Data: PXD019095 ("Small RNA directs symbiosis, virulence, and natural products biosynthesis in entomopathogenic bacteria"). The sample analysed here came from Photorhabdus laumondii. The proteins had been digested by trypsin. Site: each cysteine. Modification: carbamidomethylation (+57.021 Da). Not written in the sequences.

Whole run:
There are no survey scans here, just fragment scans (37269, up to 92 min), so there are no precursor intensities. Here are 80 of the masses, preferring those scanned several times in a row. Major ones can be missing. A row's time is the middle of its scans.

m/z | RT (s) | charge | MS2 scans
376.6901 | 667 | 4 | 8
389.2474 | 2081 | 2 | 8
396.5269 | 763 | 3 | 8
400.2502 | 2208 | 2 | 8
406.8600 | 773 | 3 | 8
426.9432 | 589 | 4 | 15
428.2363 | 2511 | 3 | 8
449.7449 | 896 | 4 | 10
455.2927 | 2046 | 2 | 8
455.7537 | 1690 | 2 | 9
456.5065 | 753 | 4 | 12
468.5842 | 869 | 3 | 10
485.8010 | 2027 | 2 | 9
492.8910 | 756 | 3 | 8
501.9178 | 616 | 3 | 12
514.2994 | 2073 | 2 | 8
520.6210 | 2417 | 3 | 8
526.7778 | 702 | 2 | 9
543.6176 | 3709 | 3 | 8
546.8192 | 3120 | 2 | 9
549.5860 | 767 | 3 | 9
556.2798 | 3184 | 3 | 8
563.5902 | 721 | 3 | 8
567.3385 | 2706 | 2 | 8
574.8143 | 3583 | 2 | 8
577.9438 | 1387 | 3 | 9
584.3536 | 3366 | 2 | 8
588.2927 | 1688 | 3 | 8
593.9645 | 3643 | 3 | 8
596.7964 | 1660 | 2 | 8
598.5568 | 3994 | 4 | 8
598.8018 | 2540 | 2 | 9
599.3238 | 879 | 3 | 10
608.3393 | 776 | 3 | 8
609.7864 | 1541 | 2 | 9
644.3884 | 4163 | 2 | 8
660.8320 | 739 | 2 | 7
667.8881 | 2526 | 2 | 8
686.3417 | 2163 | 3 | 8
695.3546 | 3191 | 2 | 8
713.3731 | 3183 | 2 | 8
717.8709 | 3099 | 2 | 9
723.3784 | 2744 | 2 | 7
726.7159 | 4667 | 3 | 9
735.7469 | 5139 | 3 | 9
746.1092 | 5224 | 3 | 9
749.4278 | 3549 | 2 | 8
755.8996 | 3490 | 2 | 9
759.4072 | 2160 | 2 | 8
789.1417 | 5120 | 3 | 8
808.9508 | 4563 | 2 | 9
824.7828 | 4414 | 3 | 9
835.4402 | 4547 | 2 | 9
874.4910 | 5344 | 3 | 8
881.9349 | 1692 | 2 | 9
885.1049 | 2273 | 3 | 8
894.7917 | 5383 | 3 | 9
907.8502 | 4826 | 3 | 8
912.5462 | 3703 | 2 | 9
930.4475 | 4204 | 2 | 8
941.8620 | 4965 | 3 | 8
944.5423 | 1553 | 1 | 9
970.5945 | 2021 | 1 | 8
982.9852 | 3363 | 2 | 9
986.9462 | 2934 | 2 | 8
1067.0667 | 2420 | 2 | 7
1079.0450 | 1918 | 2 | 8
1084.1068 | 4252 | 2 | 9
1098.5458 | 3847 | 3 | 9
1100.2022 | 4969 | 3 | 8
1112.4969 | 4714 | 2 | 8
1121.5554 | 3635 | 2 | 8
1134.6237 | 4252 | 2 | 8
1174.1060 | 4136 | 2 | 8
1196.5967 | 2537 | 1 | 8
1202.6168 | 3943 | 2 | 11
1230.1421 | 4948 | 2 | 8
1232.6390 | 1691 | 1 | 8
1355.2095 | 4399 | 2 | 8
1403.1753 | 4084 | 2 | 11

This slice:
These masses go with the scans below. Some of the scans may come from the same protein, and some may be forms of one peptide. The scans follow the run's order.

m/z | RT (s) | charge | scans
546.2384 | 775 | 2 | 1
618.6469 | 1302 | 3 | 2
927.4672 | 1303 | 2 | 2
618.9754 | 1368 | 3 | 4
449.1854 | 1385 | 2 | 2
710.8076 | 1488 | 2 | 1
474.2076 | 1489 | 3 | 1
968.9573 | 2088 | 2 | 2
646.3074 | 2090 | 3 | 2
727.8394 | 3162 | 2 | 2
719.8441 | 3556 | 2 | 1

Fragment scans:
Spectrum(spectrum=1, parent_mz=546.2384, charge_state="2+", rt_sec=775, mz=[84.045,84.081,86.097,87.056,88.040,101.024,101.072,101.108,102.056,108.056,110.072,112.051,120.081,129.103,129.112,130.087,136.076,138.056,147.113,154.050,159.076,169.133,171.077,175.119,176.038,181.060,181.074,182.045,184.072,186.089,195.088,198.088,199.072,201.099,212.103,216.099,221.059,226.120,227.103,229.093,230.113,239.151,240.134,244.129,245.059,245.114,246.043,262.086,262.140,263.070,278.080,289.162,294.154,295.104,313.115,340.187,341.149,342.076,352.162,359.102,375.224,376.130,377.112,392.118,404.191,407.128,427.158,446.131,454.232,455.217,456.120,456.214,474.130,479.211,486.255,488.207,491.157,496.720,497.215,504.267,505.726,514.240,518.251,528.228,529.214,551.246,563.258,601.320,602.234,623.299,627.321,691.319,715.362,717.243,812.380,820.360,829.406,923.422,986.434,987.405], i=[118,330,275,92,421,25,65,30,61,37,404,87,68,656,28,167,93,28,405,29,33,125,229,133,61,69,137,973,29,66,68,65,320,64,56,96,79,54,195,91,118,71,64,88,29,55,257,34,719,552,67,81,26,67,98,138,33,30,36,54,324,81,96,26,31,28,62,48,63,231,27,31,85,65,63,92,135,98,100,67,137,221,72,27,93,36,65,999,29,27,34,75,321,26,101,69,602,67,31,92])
Ranking:
1) DM(+15.99)NNPEIDK (prob. 99%)
From: 4-hydroxyphenylacetate 3-monooxygenase, oxygenase component (hpaB, A0A6L9JNE8)
Interpreted peaks:
| m/z | ion |
|---|---|
| 147.113 | y1 |
| 262.140 | y2 |
| 375.224 | y3 |
| 504.267 | y4 |
| 601.320 | y5 |
| 715.362 | y6 |
| 829.406 | y7 |
| 263.070 | b2 |
| 377.112 | b3 |
| 491.157 | b4 |
| 129.103 | y1-H2O |
| 130.087 | y1-NH3 |
| 244.129 | y2-H2O |
| 245.114 | y2-NH3 |
| 486.255 | y4-H2O |
| 812.380 | y7-NH3 |
| 199.072 | b2-CH4SO |
| 245.059 | b2-H2O |
| 313.115 | b3-CH4SO |
| 359.102 | b3-H2O |
| 427.158 | b4-CH4SO |
| 474.130 | b4-NH3 |
| 88.040 | a1 |
| 514.240 | prec-CH4SO^2 |
| 201.099 | NN-CO internal |
| 212.103 | NP internal |
| 227.103 | PE internal |
| 229.093 | NN internal |
| 262.086 | M(+15.99)N internal |
| 340.187 | PEI internal |
| 341.149 | NPE internal |
| 376.130 | M(+15.99)NN internal |
| 454.232 | NPEI internal |
| 455.217 | PEID internal |
| 84.045 | E-H2O immonium |
| 84.081 | K-NH3 immonium |
| 86.097 | L/I immonium |
| 87.056 | N immonium |
| 101.108 | K immonium |
| 102.056 | E immonium |
| 456.214 | PEID internal+i |

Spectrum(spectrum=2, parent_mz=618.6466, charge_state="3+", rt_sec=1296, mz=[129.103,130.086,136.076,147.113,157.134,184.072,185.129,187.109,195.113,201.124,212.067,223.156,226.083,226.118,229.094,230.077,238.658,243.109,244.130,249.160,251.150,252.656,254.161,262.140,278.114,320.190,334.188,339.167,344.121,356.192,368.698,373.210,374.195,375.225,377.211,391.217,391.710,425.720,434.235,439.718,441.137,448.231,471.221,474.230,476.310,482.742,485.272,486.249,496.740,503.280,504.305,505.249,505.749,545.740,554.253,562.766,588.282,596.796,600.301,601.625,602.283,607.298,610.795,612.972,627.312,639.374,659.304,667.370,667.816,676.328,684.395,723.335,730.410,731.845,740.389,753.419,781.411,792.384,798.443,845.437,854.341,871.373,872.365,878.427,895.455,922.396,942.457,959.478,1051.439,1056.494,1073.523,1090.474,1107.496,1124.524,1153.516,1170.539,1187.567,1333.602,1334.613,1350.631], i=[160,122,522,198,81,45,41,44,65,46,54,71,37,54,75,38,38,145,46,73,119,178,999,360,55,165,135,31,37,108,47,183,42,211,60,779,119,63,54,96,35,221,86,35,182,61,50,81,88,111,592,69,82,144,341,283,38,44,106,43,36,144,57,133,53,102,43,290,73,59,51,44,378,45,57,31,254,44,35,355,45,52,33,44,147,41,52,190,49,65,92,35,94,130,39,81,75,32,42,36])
Ranking:
1) RPHLYNNNDINQLDK (prob. 99%)
From: 4-hydroxyphenylacetate 3-monooxygenase, oxygenase component (hpaB, A0A6L9JNE8)
Interpreted peaks:
| m/z | ion |
|---|---|
| 147.113 | y1 |
| 262.140 | y2 |
| 375.225 | y3 |
| 503.280 | y4 |
| 730.410 | y6 |
| 845.437 | y7 |
| 959.478 | y8 |
| 1073.523 | y9 |
| 1187.567 | y10 |
| 1350.631 | y11 |
| 254.161 | b2 |
| 391.217 | b3 |
| 504.305 | b4 |
| 252.656 | b4^2 |
| 667.370 | b5 |
| 334.188 | b5^2 |
| 781.411 | b6 |
| 895.455 | b7 |
| 448.231 | b7^2 |
| 505.249 | b8^2 |
| 1124.524 | b9 |
| 562.766 | b9^2 |
| 676.328 | b11^2 |
| 129.103 | y1-H2O |
| 130.086 | y1-NH3 |
| 244.130 | y2-H2O |
| 485.272 | y4-H2O |
| 600.301 | y5-NH3 |
| 942.457 | y8-NH3 |
| 1056.494 | y9-NH3 |
| 1170.539 | y10-NH3 |
| 792.384 | y13-NH3^2 |
| 373.210 | b3-H2O |
| 374.195 | b3-NH3 |
| 187.109 | b3-H2O^2 |
| 878.427 | b7-NH3 |
| 439.718 | b7-NH3^2 |
| 496.740 | b8-NH3^2 |
| 1107.496 | b9-NH3 |
| 554.253 | b9-NH3^2 |
| 610.795 | b10-NH3^2 |
| 1334.613 | b11-NH3 |
| 667.816 | b11-NH3^2 |
| 731.845 | b12-NH3^2 |
| 476.310 | a4 |
| 639.374 | a5 |
| 753.419 | a6 |
| 612.972 | prec-NH3^3 |
| 223.156 | HL-CO internal |
| 229.094 | NN internal |
| 230.077 | ND internal |
| 243.109 | NQ internal |
| 251.150 | HL internal |
| 278.114 | YN internal |
| 344.121 | NND internal |
| 356.192 | INQ internal |
| 471.221 | DINQ internal |
| 136.076 | Y immonium |
| 505.749 | b8^2+i |

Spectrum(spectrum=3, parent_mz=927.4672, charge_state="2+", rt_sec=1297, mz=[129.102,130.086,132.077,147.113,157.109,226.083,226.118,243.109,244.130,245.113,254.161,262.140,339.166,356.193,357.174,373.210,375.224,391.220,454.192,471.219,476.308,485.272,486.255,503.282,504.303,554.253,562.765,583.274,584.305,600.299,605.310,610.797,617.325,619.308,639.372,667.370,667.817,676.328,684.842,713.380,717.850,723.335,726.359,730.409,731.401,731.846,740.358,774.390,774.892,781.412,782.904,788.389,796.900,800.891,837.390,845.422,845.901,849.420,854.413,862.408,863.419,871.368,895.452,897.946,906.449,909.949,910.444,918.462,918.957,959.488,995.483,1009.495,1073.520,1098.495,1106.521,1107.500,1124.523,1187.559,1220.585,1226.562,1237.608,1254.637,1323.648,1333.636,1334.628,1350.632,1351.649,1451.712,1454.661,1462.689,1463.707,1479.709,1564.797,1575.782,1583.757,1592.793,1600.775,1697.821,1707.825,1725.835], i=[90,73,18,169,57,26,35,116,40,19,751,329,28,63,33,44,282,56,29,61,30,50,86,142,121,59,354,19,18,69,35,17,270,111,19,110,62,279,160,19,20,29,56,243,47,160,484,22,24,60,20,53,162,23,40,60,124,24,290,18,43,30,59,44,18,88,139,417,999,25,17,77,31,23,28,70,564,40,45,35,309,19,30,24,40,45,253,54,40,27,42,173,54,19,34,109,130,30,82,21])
Same neutral mass as scan 2, at another charge and at about the same time. Recurring here: scan 2's y2, y3, y4, y6, y8, y9, y10 and y11.
Ranking:
1) RPHLYNNNDINQLDK (prob. 99%)
From: 4-hydroxyphenylacetate 3-monooxygenase, oxygenase component (hpaB, A0A6L9JNE8)
Interpreted peaks:
| m/z | ion |
|---|---|
| 147.113 | y1 |
| 262.140 | y2 |
| 375.224 | y3 |
| 503.282 | y4 |
| 617.325 | y5 |
| 730.409 | y6 |
| 959.488 | y8 |
| 1073.520 | y9 |
| 1187.559 | y10 |
| 1350.632 | y11 |
| 1463.707 | y12 |
| 1600.775 | y13 |
| 800.891 | y13^2 |
| 1697.821 | y14 |
| 849.420 | y14^2 |
| 254.161 | b2 |
| 391.220 | b3 |
| 504.303 | b4 |
| 667.370 | b5 |
| 781.412 | b6 |
| 895.452 | b7 |
| 1009.495 | b8 |
| 1124.523 | b9 |
| 562.765 | b9^2 |
| 1237.608 | b10 |
| 619.308 | b10^2 |
| 1351.649 | b11 |
| 676.328 | b11^2 |
| 1479.709 | b12 |
| 740.358 | b12^2 |
| 1592.793 | b13 |
| 796.900 | b13^2 |
| 1707.825 | b14 |
| 854.413 | b14^2 |
| 129.102 | y1-H2O |
| 130.086 | y1-NH3 |
| 244.130 | y2-H2O |
| 245.113 | y2-NH3 |
| 485.272 | y4-H2O |
| 486.255 | y4-NH3 |
| 600.299 | y5-NH3 |
| 713.380 | y6-NH3 |
| 1583.757 | y13-NH3 |
| 373.210 | b3-H2O |
| 1106.521 | b9-H2O |
| 1107.500 | b9-NH3 |
| 554.253 | b9-NH3^2 |
| 1220.585 | b10-NH3 |
| 610.797 | b10-NH3^2 |
| 1333.636 | b11-H2O |
| 1334.628 | b11-NH3 |
| 667.817 | b11-NH3^2 |
| 1462.689 | b12-NH3 |
| 731.846 | b12-NH3^2 |
| 788.389 | b13-NH3^2 |
| 845.901 | b14-NH3^2 |
| 476.308 | a4 |
| 639.372 | a5 |
| 1323.648 | a11 |
| 1451.712 | a12 |
| 1564.797 | a13 |
| 918.462 | prec-H2O^2 |
| 918.957 | prec-NH3^2 |
| 243.109 | NQ internal |
| 356.193 | INQ internal |
| 357.174 | QLD internal |
| 471.219 | DINQ internal |
| 731.401 | y6+i |

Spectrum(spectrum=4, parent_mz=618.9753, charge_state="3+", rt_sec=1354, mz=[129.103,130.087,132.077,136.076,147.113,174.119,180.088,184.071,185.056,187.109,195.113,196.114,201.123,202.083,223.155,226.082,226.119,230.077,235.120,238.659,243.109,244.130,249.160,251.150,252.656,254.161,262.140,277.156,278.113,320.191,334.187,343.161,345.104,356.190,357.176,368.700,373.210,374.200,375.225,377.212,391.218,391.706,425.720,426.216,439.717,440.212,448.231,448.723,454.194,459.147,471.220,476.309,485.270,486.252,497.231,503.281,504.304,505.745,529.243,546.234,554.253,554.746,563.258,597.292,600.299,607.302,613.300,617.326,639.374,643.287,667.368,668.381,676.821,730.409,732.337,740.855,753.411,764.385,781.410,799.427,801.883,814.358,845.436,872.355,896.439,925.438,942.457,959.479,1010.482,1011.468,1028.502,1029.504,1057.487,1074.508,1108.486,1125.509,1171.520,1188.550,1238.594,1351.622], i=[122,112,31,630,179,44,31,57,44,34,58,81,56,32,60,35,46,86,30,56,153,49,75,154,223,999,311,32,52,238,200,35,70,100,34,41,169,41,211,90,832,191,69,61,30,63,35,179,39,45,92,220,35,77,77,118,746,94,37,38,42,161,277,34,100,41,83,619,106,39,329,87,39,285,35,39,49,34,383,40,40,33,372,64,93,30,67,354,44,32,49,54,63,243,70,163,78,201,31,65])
Against scan 3, the neutral mass is about 0.98 Da heavier. The peaks in common include scan 3's b6, y1, y2, y3, y4, y5, y6 and y8. Shifted by that mass, divided by the ion's charge: that scan's b7 to 896.439, b8 to 1010.482, b9 to 1125.509, b9^2 to 563.258, b10 to 1238.594.
Ranking:
1) RPHLYNN(+0.98)NDINQLDK (prob. 95%)
2) RPHLYNNN(+0.98)DINQLDK (prob. 5%)
The fragments leave the site open.
From: 4-hydroxyphenylacetate 3-monooxygenase, oxygenase component (hpaB, A0A6L9JNE8)
Interpreted peaks under the best match:
| m/z | ion |
|---|---|
| 147.113 | y1 |
| 262.140 | y2 |
| 375.225 | y3 |
| 503.281 | y4 |
| 617.326 | y5 |
| 730.409 | y6 |
| 845.436 | y7 |
| 959.479 | y8 |
| 1074.508 | y9 |
| 1188.550 | y10 |
| 1351.622 | y11 |
| 254.161 | b2 |
| 391.218 | b3 |
| 196.114 | b3^2 |
| 504.304 | b4 |
| 252.656 | b4^2 |
| 667.368 | b5 |
| 334.187 | b5^2 |
| 781.410 | b6 |
| 896.439 | b7 |
| 448.723 | b7^2 |
| 1010.482 | b8 |
| 505.745 | b8^2 |
| 1125.509 | b9 |
| 563.258 | b9^2 |
| 1238.594 | b10 |
| 676.821 | b11^2 |
| 740.855 | b12^2 |
| 129.103 | y1-H2O |
| 130.087 | y1-NH3 |
| 244.130 | y2-H2O |
| 485.270 | y4-H2O |
| 486.252 | y4-NH3 |
| 600.299 | y5-NH3 |
| 942.457 | y8-NH3 |
| 1057.487 | y9-NH3 |
| 529.243 | y9-NH3^2 |
| 1171.520 | y10-NH3 |
| 373.210 | b3-H2O |
| 187.109 | b3-H2O^2 |
| 764.385 | b6-NH3 |
| 439.717 | b7-H2O^2 |
| 440.212 | b7-NH3^2 |
| 497.231 | b8-NH3^2 |
| 1108.486 | b9-NH3 |
| 554.253 | b9-H2O^2 |
| 554.746 | b9-NH3^2 |
| 732.337 | b12-NH3^2 |
| 476.309 | a4 |
| 639.374 | a5 |
| 753.411 | a6 |
| 613.300 | prec-NH3^3 |
| 202.083 | NN(+0.98)-CO internal |
| 223.155 | HL-CO internal |
| 230.077 | NN(+0.98) internal |
| 235.120 | PH internal |
| 243.109 | NQ internal |
| 249.160 | LY-CO internal |
| 251.150 | HL internal |
| 277.156 | LY internal |
| 278.113 | YN internal |
| 343.161 | NDI internal |
| 345.104 | N(+0.98)ND internal |
| 356.190 | INQ internal |
| 357.176 | QLD internal |
| 459.147 | NN(+0.98)ND internal |
| 471.220 | DINQ internal |
| 136.076 | Y immonium |
| 668.381 | b5+i |
| 1011.468 | b8+i |

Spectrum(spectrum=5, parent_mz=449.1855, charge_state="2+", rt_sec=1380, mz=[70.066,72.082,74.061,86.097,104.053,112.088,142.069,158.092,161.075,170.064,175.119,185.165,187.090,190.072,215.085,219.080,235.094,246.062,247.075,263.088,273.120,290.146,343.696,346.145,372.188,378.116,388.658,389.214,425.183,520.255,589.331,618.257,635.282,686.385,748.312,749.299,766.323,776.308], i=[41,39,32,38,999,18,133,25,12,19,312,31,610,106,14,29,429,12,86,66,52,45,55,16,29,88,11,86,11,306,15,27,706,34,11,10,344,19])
Ranking:
1) MMDMVDR (prob. 99%)
From: 4-hydroxyphenylacetate 3-monooxygenase, oxygenase component (hpaB, A0A6L9JNE8)
Interpreted peaks:
| m/z | ion |
|---|---|
| 175.119 | y1 |
| 290.146 | y2 |
| 389.214 | y3 |
| 520.255 | y4 |
| 635.282 | y5 |
| 766.323 | y6 |
| 263.088 | b2 |
| 378.116 | b3 |
| 158.092 | y1-NH3 |
| 273.120 | y2-NH3 |
| 372.188 | y3-NH3 |
| 618.257 | y5-NH3 |
| 748.312 | y6-H2O |
| 749.299 | y6-NH3 |
| 235.094 | a2 |
| 219.080 | MD-CO internal |
| 247.075 | MD internal |
| 346.145 | DMV internal |
| 72.082 | V immonium |
| 104.053 | M immonium |
| 112.088 | R-NH3 immonium |

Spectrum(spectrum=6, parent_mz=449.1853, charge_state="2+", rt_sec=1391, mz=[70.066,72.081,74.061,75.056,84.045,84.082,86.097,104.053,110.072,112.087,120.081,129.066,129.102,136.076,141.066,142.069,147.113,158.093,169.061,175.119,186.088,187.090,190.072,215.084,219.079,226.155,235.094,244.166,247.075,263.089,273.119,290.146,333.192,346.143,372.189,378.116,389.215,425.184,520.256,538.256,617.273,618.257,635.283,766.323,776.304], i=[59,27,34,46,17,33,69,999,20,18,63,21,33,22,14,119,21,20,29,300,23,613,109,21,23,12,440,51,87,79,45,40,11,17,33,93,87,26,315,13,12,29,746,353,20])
Same precursor as scan 5 and at about the same time. Shared peaks include that scan's b2, b3, y1, y2, y3, y4, y5 and y6.
Ranking:
1) MMDMVDR (prob. 99%)
From: 4-hydroxyphenylacetate 3-monooxygenase, oxygenase component (hpaB, A0A6L9JNE8)
Interpreted peaks:
| m/z | ion |
|---|---|
| 175.119 | y1 |
| 290.146 | y2 |
| 389.215 | y3 |
| 520.256 | y4 |
| 635.283 | y5 |
| 766.323 | y6 |
| 263.089 | b2 |
| 378.116 | b3 |
| 158.093 | y1-NH3 |
| 273.119 | y2-NH3 |
| 372.189 | y3-NH3 |
| 617.273 | y5-H2O |
| 618.257 | y5-NH3 |
| 235.094 | a2 |
| 219.079 | MD-CO internal |
| 247.075 | MD internal |
| 346.143 | DMV internal |
| 72.081 | V immonium |
| 104.053 | M immonium |
| 112.087 | R-NH3 immonium |

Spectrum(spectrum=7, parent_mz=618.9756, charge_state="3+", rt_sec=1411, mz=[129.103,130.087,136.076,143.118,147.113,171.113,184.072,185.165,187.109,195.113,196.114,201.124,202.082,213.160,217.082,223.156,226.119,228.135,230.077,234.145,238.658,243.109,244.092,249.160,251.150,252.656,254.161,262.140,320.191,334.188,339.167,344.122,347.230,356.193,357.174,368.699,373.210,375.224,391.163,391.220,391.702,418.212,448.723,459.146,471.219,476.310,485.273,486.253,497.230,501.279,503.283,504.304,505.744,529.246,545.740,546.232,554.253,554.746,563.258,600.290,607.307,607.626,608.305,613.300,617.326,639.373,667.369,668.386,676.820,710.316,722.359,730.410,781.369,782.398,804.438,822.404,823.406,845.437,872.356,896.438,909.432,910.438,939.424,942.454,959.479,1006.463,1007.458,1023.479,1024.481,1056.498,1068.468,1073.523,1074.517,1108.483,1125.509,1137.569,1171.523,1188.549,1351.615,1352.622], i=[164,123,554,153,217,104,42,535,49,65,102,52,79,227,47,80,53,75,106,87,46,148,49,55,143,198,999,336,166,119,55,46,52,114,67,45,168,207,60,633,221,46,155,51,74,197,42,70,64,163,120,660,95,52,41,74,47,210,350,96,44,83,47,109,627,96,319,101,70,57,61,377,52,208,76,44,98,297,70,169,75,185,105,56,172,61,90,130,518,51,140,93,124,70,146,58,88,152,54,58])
The same precursor as scan 4. A modification may sit on another residue here, which would move the fragments between the two sites. Shared peaks include scan 4's y3, y4, y5, y6, y7, y8, y10 and y11.
Ranking:
1) RPHLYN(+0.98)NNDINQLDK (prob. 98%)
From: 4-hydroxyphenylacetate 3-monooxygenase, oxygenase component (hpaB, A0A6L9JNE8)
Interpreted peaks:
| m/z | ion |
|---|---|
| 147.113 | y1 |
| 262.140 | y2 |
| 375.224 | y3 |
| 503.283 | y4 |
| 617.326 | y5 |
| 730.410 | y6 |
| 845.437 | y7 |
| 959.479 | y8 |
| 1073.523 | y9 |
| 1188.549 | y10 |
| 1351.615 | y11 |
| 254.161 | b2 |
| 391.220 | b3 |
| 196.114 | b3^2 |
| 504.304 | b4 |
| 252.656 | b4^2 |
| 667.369 | b5 |
| 334.188 | b5^2 |
| 782.398 | b6 |
| 391.702 | b6^2 |
| 896.438 | b7 |
| 448.723 | b7^2 |
| 505.744 | b8^2 |
| 1125.509 | b9 |
| 563.258 | b9^2 |
| 676.820 | b11^2 |
| 129.103 | y1-H2O |
| 130.087 | y1-NH3 |
| 485.273 | y4-H2O |
| 486.253 | y4-NH3 |
| 942.454 | y8-NH3 |
| 1056.498 | y9-NH3 |
| 1171.523 | y10-NH3 |
| 373.210 | b3-H2O |
| 187.109 | b3-H2O^2 |
| 497.230 | b8-NH3^2 |
| 1108.483 | b9-NH3 |
| 554.253 | b9-H2O^2 |
| 554.746 | b9-NH3^2 |
| 476.310 | a4 |
| 639.373 | a5 |
| 613.300 | prec-NH3^3 |
| 202.082 | N(+0.98)N-CO internal |
| 223.156 | HL-CO internal |
| 228.135 | IN internal |
| 230.077 | N(+0.98)N internal |
| 243.109 | NQ internal |
| 251.150 | HL internal |
| 344.122 | N(+0.98)NN internal |
| 356.193 | INQ internal |
| 357.174 | QLD internal |
| 459.146 | N(+0.98)NND internal |
| 471.219 | DINQ internal |
| 529.246 | HLYN(+0.98) internal |
| 136.076 | Y immonium |
| 1074.517 | y9+i |
| 1352.622 | y11+i |

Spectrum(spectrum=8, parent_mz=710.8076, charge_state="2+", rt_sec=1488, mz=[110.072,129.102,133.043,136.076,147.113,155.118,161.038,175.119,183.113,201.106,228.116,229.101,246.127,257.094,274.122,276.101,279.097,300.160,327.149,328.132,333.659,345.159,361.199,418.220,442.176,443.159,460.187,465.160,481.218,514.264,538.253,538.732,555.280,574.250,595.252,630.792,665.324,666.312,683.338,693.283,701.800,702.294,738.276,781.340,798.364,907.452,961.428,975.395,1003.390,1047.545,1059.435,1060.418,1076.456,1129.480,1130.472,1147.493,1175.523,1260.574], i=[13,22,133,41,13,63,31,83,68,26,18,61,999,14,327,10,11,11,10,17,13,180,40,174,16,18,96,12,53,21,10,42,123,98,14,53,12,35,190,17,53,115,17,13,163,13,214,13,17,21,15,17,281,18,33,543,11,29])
Ranking:
1) CLADYDQHGWR (prob. 99%)
From: 4-hydroxyphenylacetate 3-monooxygenase, oxygenase component (hpaB, A0A6L9JNE8)
Interpreted peaks:
| m/z | ion |
|---|---|
| 175.119 | y1 |
| 361.199 | y2 |
| 418.220 | y3 |
| 555.280 | y4 |
| 683.338 | y5 |
| 798.364 | y6 |
| 961.428 | y7 |
| 481.218 | y7^2 |
| 1076.456 | y8 |
| 538.732 | y8^2 |
| 1147.493 | y9 |
| 574.250 | y9^2 |
| 1260.574 | y10 |
| 630.792 | y10^2 |
| 274.122 | b2 |
| 345.159 | b3 |
| 460.187 | b4 |
| 738.276 | b6 |
| 1003.390 | b8 |
| 1060.418 | b9 |
| 538.253 | y4-NH3 |
| 666.312 | y5-NH3 |
| 333.659 | y5-NH3^2 |
| 781.340 | y6-NH3 |
| 1059.435 | y8-NH3 |
| 1129.480 | y9-H2O |
| 1130.472 | y9-NH3 |
| 327.149 | b3-H2O |
| 442.176 | b4-H2O |
| 133.043 | a1 |
| 246.127 | a2 |
| 975.395 | a8 |
| 701.800 | prec-H2O^2 |
| 702.294 | prec-NH3^2 |
| 279.097 | DY internal |
| 300.160 | LAD internal |
| 465.160 | ADYD internal |
| 110.072 | H immonium |
| 136.076 | Y immonium |

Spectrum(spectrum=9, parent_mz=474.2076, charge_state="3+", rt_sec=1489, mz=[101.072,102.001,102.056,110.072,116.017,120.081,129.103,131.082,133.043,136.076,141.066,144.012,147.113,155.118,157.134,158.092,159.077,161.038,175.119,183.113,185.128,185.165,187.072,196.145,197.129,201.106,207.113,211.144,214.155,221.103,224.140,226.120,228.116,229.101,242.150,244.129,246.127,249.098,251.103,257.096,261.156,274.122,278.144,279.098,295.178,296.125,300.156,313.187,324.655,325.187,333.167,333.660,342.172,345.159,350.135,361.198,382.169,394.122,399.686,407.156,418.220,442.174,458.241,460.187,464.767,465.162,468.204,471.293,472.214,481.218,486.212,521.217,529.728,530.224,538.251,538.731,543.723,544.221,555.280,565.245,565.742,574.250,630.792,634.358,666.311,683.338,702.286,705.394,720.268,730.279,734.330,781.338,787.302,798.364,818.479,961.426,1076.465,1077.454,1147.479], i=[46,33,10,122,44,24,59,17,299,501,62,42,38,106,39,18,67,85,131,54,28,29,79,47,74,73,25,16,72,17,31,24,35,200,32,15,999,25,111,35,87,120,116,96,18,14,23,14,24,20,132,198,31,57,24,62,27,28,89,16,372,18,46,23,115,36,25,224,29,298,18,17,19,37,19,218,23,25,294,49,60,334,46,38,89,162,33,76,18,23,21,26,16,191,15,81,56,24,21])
The same neutral mass as scan 8, at another charge and at about the same time. The peaks in common include that scan's y5, y6, y7, y7^2, y8, y8^2, y9^2 and y10^2.
Ranking:
1) CLADYDQHGWR (prob. 99%)
From: 4-hydroxyphenylacetate 3-monooxygenase, oxygenase component (hpaB, A0A6L9JNE8)
Interpreted peaks:
| m/z | ion |
|---|---|
| 175.119 | y1 |
| 361.198 | y2 |
| 418.220 | y3 |
| 555.280 | y4 |
| 278.144 | y4^2 |
| 683.338 | y5 |
| 342.172 | y5^2 |
| 798.364 | y6 |
| 399.686 | y6^2 |
| 961.426 | y7 |
| 481.218 | y7^2 |
| 1076.465 | y8 |
| 538.731 | y8^2 |
| 574.250 | y9^2 |
| 630.792 | y10^2 |
| 274.122 | b2 |
| 345.159 | b3 |
| 460.187 | b4 |
| 158.092 | y1-NH3 |
| 538.251 | y4-NH3 |
| 666.311 | y5-NH3 |
| 333.660 | y5-NH3^2 |
| 781.338 | y6-NH3 |
| 472.214 | y7-H2O^2 |
| 529.728 | y8-H2O^2 |
| 530.224 | y8-NH3^2 |
| 565.245 | y9-H2O^2 |
| 565.742 | y9-NH3^2 |
| 442.174 | b4-H2O |
| 720.268 | b6-H2O |
| 133.043 | a1 |
| 246.127 | a2 |
| 468.204 | prec-H2O^3 |
| 157.134 | LA-CO internal |
| 159.077 | AD-CO internal |
| 185.128 | LA internal |
| 187.072 | AD internal |
| 251.103 | DY-CO internal |
| 279.098 | DY internal |
| 300.156 | LAD internal |
| 350.135 | ADY internal |
| 394.122 | DYD internal |
| 407.156 | YDQ internal |
| 465.162 | ADYD internal |
| 544.221 | YDQH internal |
| 101.072 | Q immonium |
| 110.072 | H immonium |
| 136.076 | Y immonium |
| 1077.454 | y8+i |
Probable co-eluting peptide: QLAYPINK/2 at m/z 473.77, with y1 147.113, b2 242.150, y2 261.156, b3 313.187, y4 471.293, y5 634.358, y6 705.394, y7 818.479

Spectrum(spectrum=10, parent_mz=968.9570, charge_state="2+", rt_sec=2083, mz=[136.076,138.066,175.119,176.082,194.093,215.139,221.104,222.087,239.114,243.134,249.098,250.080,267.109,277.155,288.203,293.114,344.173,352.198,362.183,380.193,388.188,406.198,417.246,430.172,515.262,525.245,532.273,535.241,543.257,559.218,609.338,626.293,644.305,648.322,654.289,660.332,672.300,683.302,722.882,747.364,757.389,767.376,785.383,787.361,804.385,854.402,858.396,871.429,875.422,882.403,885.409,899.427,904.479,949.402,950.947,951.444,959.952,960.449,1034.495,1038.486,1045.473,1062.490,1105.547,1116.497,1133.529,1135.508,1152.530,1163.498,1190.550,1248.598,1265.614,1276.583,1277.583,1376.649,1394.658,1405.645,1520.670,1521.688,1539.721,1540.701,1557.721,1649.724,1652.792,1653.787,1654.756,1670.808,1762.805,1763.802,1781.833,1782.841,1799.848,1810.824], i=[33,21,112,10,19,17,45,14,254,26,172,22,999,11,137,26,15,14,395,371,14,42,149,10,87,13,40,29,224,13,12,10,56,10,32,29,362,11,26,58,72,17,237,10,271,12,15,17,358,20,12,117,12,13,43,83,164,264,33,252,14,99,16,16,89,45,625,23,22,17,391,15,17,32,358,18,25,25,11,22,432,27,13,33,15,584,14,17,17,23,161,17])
Ranking:
1) HELYEINYAGSQDEIR (prob. 99%)
From: 4-hydroxyphenylacetate 3-monooxygenase, oxygenase component (hpaB, A0A6L9JNE8)
Interpreted peaks:
| m/z | ion |
|---|---|
| 175.119 | y1 |
| 288.203 | y2 |
| 417.246 | y3 |
| 532.273 | y4 |
| 660.332 | y5 |
| 747.364 | y6 |
| 804.385 | y7 |
| 875.422 | y8 |
| 1038.486 | y9 |
| 1152.530 | y10 |
| 1265.614 | y11 |
| 1394.658 | y12 |
| 1557.721 | y13 |
| 1670.808 | y14 |
| 1799.848 | y15 |
| 267.109 | b2 |
| 380.193 | b3 |
| 543.257 | b4 |
| 672.300 | b5 |
| 785.383 | b6 |
| 899.427 | b7 |
| 1062.490 | b8 |
| 1133.529 | b9 |
| 1190.550 | b10 |
| 1277.583 | b11 |
| 1405.645 | b12 |
| 1520.670 | b13 |
| 1649.724 | b14 |
| 1762.805 | b15 |
| 787.361 | y7-NH3 |
| 858.396 | y8-NH3 |
| 1135.508 | y10-NH3 |
| 1248.598 | y11-NH3 |
| 1376.649 | y12-H2O |
| 1539.721 | y13-H2O |
| 1540.701 | y13-NH3 |
| 1652.792 | y14-H2O |
| 1653.787 | y14-NH3 |
| 1781.833 | y15-H2O |
| 249.098 | b2-H2O |
| 362.183 | b3-H2O |
| 525.245 | b4-H2O |
| 654.289 | b5-H2O |
| 767.376 | b6-H2O |
| 882.403 | b7-NH3 |
| 1045.473 | b8-NH3 |
| 1116.497 | b9-NH3 |
| 239.114 | a2 |
| 352.198 | a3 |
| 515.262 | a4 |
| 644.305 | a5 |
| 757.389 | a6 |
| 871.429 | a7 |
| 1034.495 | a8 |
| 1105.547 | a9 |
| 959.952 | prec-H2O^2 |
| 960.449 | prec-NH3^2 |
| 215.139 | EL-CO internal |
| 243.134 | EL internal |
| 277.155 | LY internal |
| 293.114 | YE internal |
| 388.188 | ELY-H2O internal |
| 406.198 | ELY internal |
| 535.241 | ELYE internal |
| 136.076 | Y immonium |
| 1521.688 | b13+i |
| 1763.802 | b15+i |
| 1782.841 | y15-H2O+i |

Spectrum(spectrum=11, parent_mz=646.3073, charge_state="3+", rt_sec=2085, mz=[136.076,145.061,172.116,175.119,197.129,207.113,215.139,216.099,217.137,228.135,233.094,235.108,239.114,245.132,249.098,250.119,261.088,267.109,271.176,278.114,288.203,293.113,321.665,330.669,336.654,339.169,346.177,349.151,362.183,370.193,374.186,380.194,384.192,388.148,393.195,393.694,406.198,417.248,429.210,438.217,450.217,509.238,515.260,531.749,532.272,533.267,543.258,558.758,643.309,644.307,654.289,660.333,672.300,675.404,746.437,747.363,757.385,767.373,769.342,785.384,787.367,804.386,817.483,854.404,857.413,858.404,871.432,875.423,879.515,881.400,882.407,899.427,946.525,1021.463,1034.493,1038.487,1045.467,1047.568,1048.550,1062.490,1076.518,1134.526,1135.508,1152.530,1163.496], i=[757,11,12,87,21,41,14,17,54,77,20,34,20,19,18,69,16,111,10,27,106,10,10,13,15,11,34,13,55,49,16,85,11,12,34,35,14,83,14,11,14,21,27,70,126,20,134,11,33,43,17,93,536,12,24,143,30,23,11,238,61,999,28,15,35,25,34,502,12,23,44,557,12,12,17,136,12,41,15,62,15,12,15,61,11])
Same neutral mass as scan 10, in a different charge state and at about the same time. Shared peaks include that scan's y3, y4, y5, y6, y7, y8, y9 and y10.
Ranking:
1) HELYEINYAGSQDEIR (prob. 99%)
From: 4-hydroxyphenylacetate 3-monooxygenase, oxygenase component (hpaB, A0A6L9JNE8)
Interpreted peaks:
| m/z | ion |
|---|---|
| 175.119 | y1 |
| 288.203 | y2 |
| 417.248 | y3 |
| 532.272 | y4 |
| 660.333 | y5 |
| 330.669 | y5^2 |
| 747.363 | y6 |
| 374.186 | y6^2 |
| 804.386 | y7 |
| 875.423 | y8 |
| 438.217 | y8^2 |
| 1038.487 | y9 |
| 1152.530 | y10 |
| 267.109 | b2 |
| 380.194 | b3 |
| 543.258 | b4 |
| 672.300 | b5 |
| 336.654 | b5^2 |
| 785.384 | b6 |
| 393.195 | b6^2 |
| 899.427 | b7 |
| 450.217 | b7^2 |
| 1062.490 | b8 |
| 531.749 | b8^2 |
| 271.176 | y2-NH3 |
| 643.309 | y5-NH3 |
| 321.665 | y5-H2O^2 |
| 787.367 | y7-NH3 |
| 393.694 | y7-H2O^2 |
| 857.413 | y8-H2O |
| 858.404 | y8-NH3 |
| 429.210 | y8-H2O^2 |
| 1021.463 | y9-NH3 |
| 1134.526 | y10-H2O |
| 1135.508 | y10-NH3 |
| 249.098 | b2-H2O |
| 362.183 | b3-H2O |
| 654.289 | b5-H2O |
| 767.373 | b6-H2O |
| 384.192 | b6-H2O^2 |
| 882.407 | b7-NH3 |
| 1045.467 | b8-NH3 |
| 558.758 | b9-NH3^2 |
| 239.114 | a2 |
| 515.260 | a4 |
| 644.307 | a5 |
| 757.385 | a6 |
| 871.432 | a7 |
| 1034.493 | a8 |
| 145.061 | GS internal |
| 207.113 | YA-CO internal |
| 216.099 | SQ internal |
| 228.135 | IN internal |
| 235.108 | YA internal |
| 250.119 | NY-CO internal |
| 278.114 | NY internal |
| 293.113 | YE internal |
| 349.151 | NYA internal |
| 388.148 | GSQD internal |
| 406.198 | ELY internal |
| 136.076 | Y immonium |
| 533.267 | y4+i |

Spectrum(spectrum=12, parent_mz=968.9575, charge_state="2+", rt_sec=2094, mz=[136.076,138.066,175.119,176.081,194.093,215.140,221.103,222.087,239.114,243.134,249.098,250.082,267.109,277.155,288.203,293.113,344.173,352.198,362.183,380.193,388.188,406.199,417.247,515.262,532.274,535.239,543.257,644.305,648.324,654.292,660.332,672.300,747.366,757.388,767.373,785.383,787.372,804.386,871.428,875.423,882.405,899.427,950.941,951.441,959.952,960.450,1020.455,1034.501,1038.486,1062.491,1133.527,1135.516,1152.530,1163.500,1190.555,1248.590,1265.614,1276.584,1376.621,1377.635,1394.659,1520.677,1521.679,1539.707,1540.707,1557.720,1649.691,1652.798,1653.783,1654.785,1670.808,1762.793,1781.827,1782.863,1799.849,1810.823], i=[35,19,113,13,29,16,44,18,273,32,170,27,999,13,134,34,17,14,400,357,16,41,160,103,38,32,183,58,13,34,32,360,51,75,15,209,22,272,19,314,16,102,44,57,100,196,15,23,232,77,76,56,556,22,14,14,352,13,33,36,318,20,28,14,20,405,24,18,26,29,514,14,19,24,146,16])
The same neutral mass as scan 11, at another charge and at about the same time. Shared peaks include that scan's y3, y4, y5, y6, y7, y8, y9 and y10.
Ranking:
1) HELYEINYAGSQDEIR (prob. 99%)
From: 4-hydroxyphenylacetate 3-monooxygenase, oxygenase component (hpaB, A0A6L9JNE8)
Interpreted peaks:
| m/z | ion |
|---|---|
| 175.119 | y1 |
| 288.203 | y2 |
| 417.247 | y3 |
| 532.274 | y4 |
| 660.332 | y5 |
| 747.366 | y6 |
| 804.386 | y7 |
| 875.423 | y8 |
| 1038.486 | y9 |
| 1152.530 | y10 |
| 1265.614 | y11 |
| 1394.659 | y12 |
| 1557.720 | y13 |
| 1670.808 | y14 |
| 1799.849 | y15 |
| 267.109 | b2 |
| 380.193 | b3 |
| 543.257 | b4 |
| 672.300 | b5 |
| 785.383 | b6 |
| 899.427 | b7 |
| 1062.491 | b8 |
| 1133.527 | b9 |
| 1190.555 | b10 |
| 1520.677 | b13 |
| 1762.793 | b15 |
| 1248.590 | y11-NH3 |
| 1377.635 | y12-NH3 |
| 1539.707 | y13-H2O |
| 1540.707 | y13-NH3 |
| 1652.798 | y14-H2O |
| 1653.783 | y14-NH3 |
| 1781.827 | y15-H2O |
| 249.098 | b2-H2O |
| 362.183 | b3-H2O |
| 654.292 | b5-H2O |
| 767.373 | b6-H2O |
| 882.405 | b7-NH3 |
| 239.114 | a2 |
| 352.198 | a3 |
| 515.262 | a4 |
| 644.305 | a5 |
| 757.388 | a6 |
| 871.428 | a7 |
| 1034.501 | a8 |
| 959.952 | prec-H2O^2 |
| 960.450 | prec-NH3^2 |
| 215.140 | EL-CO internal |
| 243.134 | EL internal |
| 277.155 | LY internal |
| 293.113 | YE internal |
| 388.188 | ELY-H2O internal |
| 406.199 | ELY internal |
| 535.239 | ELYE internal |
| 136.076 | Y immonium |
| 1521.679 | b13+i |
| 1654.785 | y14-NH3+i |

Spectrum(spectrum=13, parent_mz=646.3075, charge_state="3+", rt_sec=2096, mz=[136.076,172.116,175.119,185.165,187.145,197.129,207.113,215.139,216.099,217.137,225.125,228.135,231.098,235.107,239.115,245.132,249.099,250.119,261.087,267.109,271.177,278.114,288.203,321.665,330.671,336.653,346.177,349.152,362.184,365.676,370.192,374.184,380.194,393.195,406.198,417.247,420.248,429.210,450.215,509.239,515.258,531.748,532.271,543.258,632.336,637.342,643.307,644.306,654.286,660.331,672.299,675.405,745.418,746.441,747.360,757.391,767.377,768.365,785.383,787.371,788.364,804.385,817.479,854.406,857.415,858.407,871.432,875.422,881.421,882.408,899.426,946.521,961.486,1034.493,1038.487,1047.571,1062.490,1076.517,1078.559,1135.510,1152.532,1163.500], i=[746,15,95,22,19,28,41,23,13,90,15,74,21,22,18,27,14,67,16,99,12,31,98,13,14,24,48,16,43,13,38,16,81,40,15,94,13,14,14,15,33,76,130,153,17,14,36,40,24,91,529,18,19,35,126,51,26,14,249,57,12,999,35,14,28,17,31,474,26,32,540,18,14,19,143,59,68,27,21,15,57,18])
Same neutral mass as scan 12, in a different charge state and at about the same time. Recurring here: that scan's y3, y4, y5, y6, y7, y8, y9 and y10.
Ranking:
1) HELYEINYAGSQDEIR (prob. 99%)
From: 4-hydroxyphenylacetate 3-monooxygenase, oxygenase component (hpaB, A0A6L9JNE8)
Interpreted peaks:
| m/z | ion |
|---|---|
| 175.119 | y1 |
| 288.203 | y2 |
| 417.247 | y3 |
| 532.271 | y4 |
| 660.331 | y5 |
| 330.671 | y5^2 |
| 747.360 | y6 |
| 374.184 | y6^2 |
| 804.385 | y7 |
| 875.422 | y8 |
| 1038.487 | y9 |
| 1152.532 | y10 |
| 267.109 | b2 |
| 380.194 | b3 |
| 543.258 | b4 |
| 672.299 | b5 |
| 336.653 | b5^2 |
| 785.383 | b6 |
| 393.195 | b6^2 |
| 899.426 | b7 |
| 450.215 | b7^2 |
| 1062.490 | b8 |
| 531.748 | b8^2 |
| 271.177 | y2-NH3 |
| 643.307 | y5-NH3 |
| 321.665 | y5-H2O^2 |
| 365.676 | y6-NH3^2 |
| 857.415 | y8-H2O |
| 429.210 | y8-H2O^2 |
| 1135.510 | y10-NH3 |
| 249.099 | b2-H2O |
| 362.184 | b3-H2O |
| 654.286 | b5-H2O |
| 767.377 | b6-H2O |
| 881.421 | b7-H2O |
| 882.408 | b7-NH3 |
| 239.115 | a2 |
| 515.258 | a4 |
| 644.306 | a5 |
| 757.391 | a6 |
| 871.432 | a7 |
| 1034.493 | a8 |
| 207.113 | YA-CO internal |
| 216.099 | SQ internal |
| 228.135 | IN internal |
| 235.107 | YA internal |
| 250.119 | NY-CO internal |
| 278.114 | NY internal |
| 349.152 | NYA internal |
| 406.198 | ELY internal |
| 136.076 | Y immonium |
| 858.407 | y8-H2O+i |

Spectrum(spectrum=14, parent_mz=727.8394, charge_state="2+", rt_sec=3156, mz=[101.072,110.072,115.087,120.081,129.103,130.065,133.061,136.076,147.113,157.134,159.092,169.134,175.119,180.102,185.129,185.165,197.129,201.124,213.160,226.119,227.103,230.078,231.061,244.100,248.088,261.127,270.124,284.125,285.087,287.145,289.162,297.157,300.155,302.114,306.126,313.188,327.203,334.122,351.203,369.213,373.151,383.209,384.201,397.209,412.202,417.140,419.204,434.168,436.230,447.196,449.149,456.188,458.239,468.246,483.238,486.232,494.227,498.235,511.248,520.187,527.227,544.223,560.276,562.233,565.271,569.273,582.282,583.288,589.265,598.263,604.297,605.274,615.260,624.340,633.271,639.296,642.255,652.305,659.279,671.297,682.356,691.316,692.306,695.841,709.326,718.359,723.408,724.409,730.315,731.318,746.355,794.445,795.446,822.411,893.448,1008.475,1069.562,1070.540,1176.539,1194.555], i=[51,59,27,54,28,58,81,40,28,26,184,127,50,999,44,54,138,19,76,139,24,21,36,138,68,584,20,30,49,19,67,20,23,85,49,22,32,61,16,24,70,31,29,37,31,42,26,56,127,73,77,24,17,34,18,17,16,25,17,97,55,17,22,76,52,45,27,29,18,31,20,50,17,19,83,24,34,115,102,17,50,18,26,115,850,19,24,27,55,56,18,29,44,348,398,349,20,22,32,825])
Ranking:
1) LM(+15.99)WDAIGSEFGGR (prob. 99%)
From: 4-hydroxyphenylacetate 3-monooxygenase, oxygenase component (hpaB, A0A6L9JNE8)
Interpreted peaks:
| m/z | ion |
|---|---|
| 175.119 | y1 |
| 289.162 | y3 |
| 436.230 | y4 |
| 565.271 | y5 |
| 652.305 | y6 |
| 709.326 | y7 |
| 822.411 | y8 |
| 893.448 | y9 |
| 1008.475 | y10 |
| 1194.555 | y11 |
| 671.297 | y12^2 |
| 261.127 | b2 |
| 562.233 | b4 |
| 633.271 | b5 |
| 746.355 | b6 |
| 691.316 | y7-H2O |
| 692.306 | y7-NH3 |
| 1176.539 | y11-H2O |
| 589.265 | y11-NH3^2 |
| 639.296 | y12-CH4SO^2 |
| 197.129 | b2-CH4SO |
| 383.209 | b3-CH4SO |
| 498.235 | b4-CH4SO |
| 544.223 | b4-H2O |
| 569.273 | b5-CH4SO |
| 615.260 | b5-H2O |
| 682.356 | b6-CH4SO |
| 605.274 | a5 |
| 718.359 | a6 |
| 695.841 | prec-CH4SO^2 |
| 157.134 | AI-CO internal |
| 185.129 | AI internal |
| 300.155 | DAI internal |
| 302.114 | WD internal |
| 306.126 | M(+15.99)W-CO internal |
| 334.122 | M(+15.99)W internal |
| 373.151 | WDA internal |
| 449.149 | M(+15.99)WD internal |
| 486.232 | WDAI internal |
| 520.187 | M(+15.99)WDA internal |
| 120.081 | F immonium |
| 159.092 | W immonium |
Probable co-eluting peptide: LVNPEGLAPQWDN/2 at m/z 726.86, with y1 133.061, b2 213.160, y2 248.088, b3 327.203, y3 434.168, y5 659.279, b7 723.408, y6 730.315, b8 794.445

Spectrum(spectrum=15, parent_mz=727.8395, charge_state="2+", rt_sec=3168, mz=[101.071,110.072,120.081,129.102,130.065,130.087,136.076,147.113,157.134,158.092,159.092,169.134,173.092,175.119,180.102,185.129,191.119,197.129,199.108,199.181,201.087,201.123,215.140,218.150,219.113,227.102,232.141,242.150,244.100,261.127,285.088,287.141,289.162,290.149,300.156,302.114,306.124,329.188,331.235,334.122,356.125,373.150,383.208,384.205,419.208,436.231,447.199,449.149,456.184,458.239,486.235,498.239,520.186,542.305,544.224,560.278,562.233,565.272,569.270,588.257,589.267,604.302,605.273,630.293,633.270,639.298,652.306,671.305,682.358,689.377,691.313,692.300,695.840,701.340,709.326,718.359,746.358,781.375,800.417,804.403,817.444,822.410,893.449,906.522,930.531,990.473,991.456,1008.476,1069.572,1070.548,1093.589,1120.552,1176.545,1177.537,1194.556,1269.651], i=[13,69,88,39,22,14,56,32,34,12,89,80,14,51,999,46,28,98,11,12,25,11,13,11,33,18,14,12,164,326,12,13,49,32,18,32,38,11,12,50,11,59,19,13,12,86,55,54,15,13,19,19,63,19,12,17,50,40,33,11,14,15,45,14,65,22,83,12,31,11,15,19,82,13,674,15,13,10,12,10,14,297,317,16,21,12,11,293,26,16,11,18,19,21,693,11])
Same precursor as scan 14 and at about the same time. Shared peaks include scan 14's y5, y6, y7, y8, y9, y10, y11 and y12^2.
Ranking:
1) LM(+15.99)WDAIGSEFGGR (prob. 99%)
From: 4-hydroxyphenylacetate 3-monooxygenase, oxygenase component (hpaB, A0A6L9JNE8)
Interpreted peaks:
| m/z | ion |
|---|---|
| 175.119 | y1 |
| 232.141 | y2 |
| 289.162 | y3 |
| 436.231 | y4 |
| 565.272 | y5 |
| 652.306 | y6 |
| 709.326 | y7 |
| 822.410 | y8 |
| 893.449 | y9 |
| 1008.476 | y10 |
| 1194.556 | y11 |
| 671.305 | y12^2 |
| 261.127 | b2 |
| 562.233 | b4 |
| 633.270 | b5 |
| 746.358 | b6 |
| 158.092 | y1-NH3 |
| 691.313 | y7-H2O |
| 692.300 | y7-NH3 |
| 804.403 | y8-H2O |
| 990.473 | y10-H2O |
| 991.456 | y10-NH3 |
| 1176.545 | y11-H2O |
| 1177.537 | y11-NH3 |
| 589.267 | y11-NH3^2 |
| 639.298 | y12-CH4SO^2 |
| 197.129 | b2-CH4SO |
| 383.208 | b3-CH4SO |
| 498.239 | b4-CH4SO |
| 544.224 | b4-H2O |
| 569.270 | b5-CH4SO |
| 682.358 | b6-CH4SO |
| 419.208 | a3 |
| 605.273 | a5 |
| 718.359 | a6 |
| 695.840 | prec-CH4SO^2 |
| 157.134 | AI-CO internal |
| 185.129 | AI internal |
| 242.150 | AIG internal |
| 300.156 | DAI internal |
| 302.114 | WD internal |
| 306.124 | M(+15.99)W-CO internal |
| 334.122 | M(+15.99)W internal |
| 373.150 | WDA internal |
| 449.149 | M(+15.99)WD internal |
| 486.235 | WDAI internal |
| 520.186 | M(+15.99)WDA internal |
| 120.081 | F immonium |
| 159.092 | W immonium |

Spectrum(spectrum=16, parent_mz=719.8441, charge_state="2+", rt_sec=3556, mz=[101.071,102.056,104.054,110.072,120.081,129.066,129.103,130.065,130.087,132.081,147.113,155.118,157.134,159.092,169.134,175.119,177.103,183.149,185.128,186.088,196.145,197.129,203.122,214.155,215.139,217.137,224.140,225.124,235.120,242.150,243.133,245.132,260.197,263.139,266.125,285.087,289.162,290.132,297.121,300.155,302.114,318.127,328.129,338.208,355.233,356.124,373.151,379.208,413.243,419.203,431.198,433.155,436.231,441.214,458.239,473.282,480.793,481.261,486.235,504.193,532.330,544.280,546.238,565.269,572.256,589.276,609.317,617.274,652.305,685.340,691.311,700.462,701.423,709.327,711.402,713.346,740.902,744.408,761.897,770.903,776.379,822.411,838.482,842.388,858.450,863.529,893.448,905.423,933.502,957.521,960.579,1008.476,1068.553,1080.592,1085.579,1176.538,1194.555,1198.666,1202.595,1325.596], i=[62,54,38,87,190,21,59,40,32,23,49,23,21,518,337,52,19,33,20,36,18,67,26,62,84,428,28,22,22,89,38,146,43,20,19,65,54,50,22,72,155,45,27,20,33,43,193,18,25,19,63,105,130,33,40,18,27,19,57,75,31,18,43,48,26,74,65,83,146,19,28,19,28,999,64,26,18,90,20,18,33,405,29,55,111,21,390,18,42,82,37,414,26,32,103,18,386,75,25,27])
Against scan 14, the neutral mass is about 15.99 Da lighter. Recurring here: scan 14's y4, y5, y6, y7, y8, y9, y10 and y11. Shifted by that mass: that scan's b2 to 245.132, b4 to 546.238, b5 to 617.274.
Ranking:
1) LMWDAIGSEFGGR (prob. 99%)
From: 4-hydroxyphenylacetate 3-monooxygenase, oxygenase component (hpaB, A0A6L9JNE8)
Interpreted peaks:
| m/z | ion |
|---|---|
| 175.119 | y1 |
| 289.162 | y3 |
| 436.231 | y4 |
| 565.269 | y5 |
| 652.305 | y6 |
| 709.327 | y7 |
| 822.411 | y8 |
| 893.448 | y9 |
| 1008.476 | y10 |
| 1194.555 | y11 |
| 1325.596 | y12 |
| 245.132 | b2 |
| 546.238 | b4 |
| 617.274 | b5 |
| 419.203 | y4-NH3 |
| 691.311 | y7-H2O |
| 1176.538 | y11-H2O |
| 217.137 | a2 |
| 589.276 | a5 |
| 157.134 | AI-CO internal |
| 185.128 | AI internal |
| 242.150 | AIG internal |
| 290.132 | MW-CO internal |
| 300.155 | DAI internal |
| 302.114 | WD internal |
| 318.127 | MW internal |
| 373.151 | WDA internal |
| 433.155 | MWD internal |
| 486.235 | WDAI internal |
| 504.193 | MWDA internal |
| 102.056 | E immonium |
| 104.054 | M immonium |
| 120.081 | F immonium |
| 159.092 | W immonium |
Probable co-eluting peptide: VMIHQPLGGFQGQATDIEIHAQEILK/4 at m/z 719.13, with y1 147.113, y2 260.197, b4 481.261, b5 609.317, y6 701.423, y7 838.482, b9 933.502, y9 1080.592

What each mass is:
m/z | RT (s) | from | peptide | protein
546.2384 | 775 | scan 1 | DM(+15.99)NNPEIDK | hpaB
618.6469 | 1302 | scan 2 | RPHLYNNNDINQLDK | hpaB
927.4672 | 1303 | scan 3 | RPHLYNNNDINQLDK | hpaB
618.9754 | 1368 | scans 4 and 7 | RPHLYN(+0.98)NNDINQLDK | hpaB
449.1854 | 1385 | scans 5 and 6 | MMDMVDR | hpaB
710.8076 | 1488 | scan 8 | CLADYDQHGWR | hpaB
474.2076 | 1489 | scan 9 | CLADYDQHGWR | hpaB
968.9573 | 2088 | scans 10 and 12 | HELYEINYAGSQDEIR | hpaB
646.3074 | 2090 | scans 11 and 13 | HELYEINYAGSQDEIR | hpaB
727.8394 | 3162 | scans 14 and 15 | LM(+15.99)WDAIGSEFGGR | hpaB
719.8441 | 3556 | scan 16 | LMWDAIGSEFGGR | hpaB

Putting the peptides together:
- Scans 1, 2, 3, 4, 5, 6, 7, 8, 9, 10, 11, 12, 13, 14, 15 and 16: 6 peptides of 4-hydroxyphenylacetate 3-monooxygenase, oxygenase component (hpaB, A0A6L9JNE8). These scans cover residues 410-418, 441-469 and 485-517 of its 520 residues.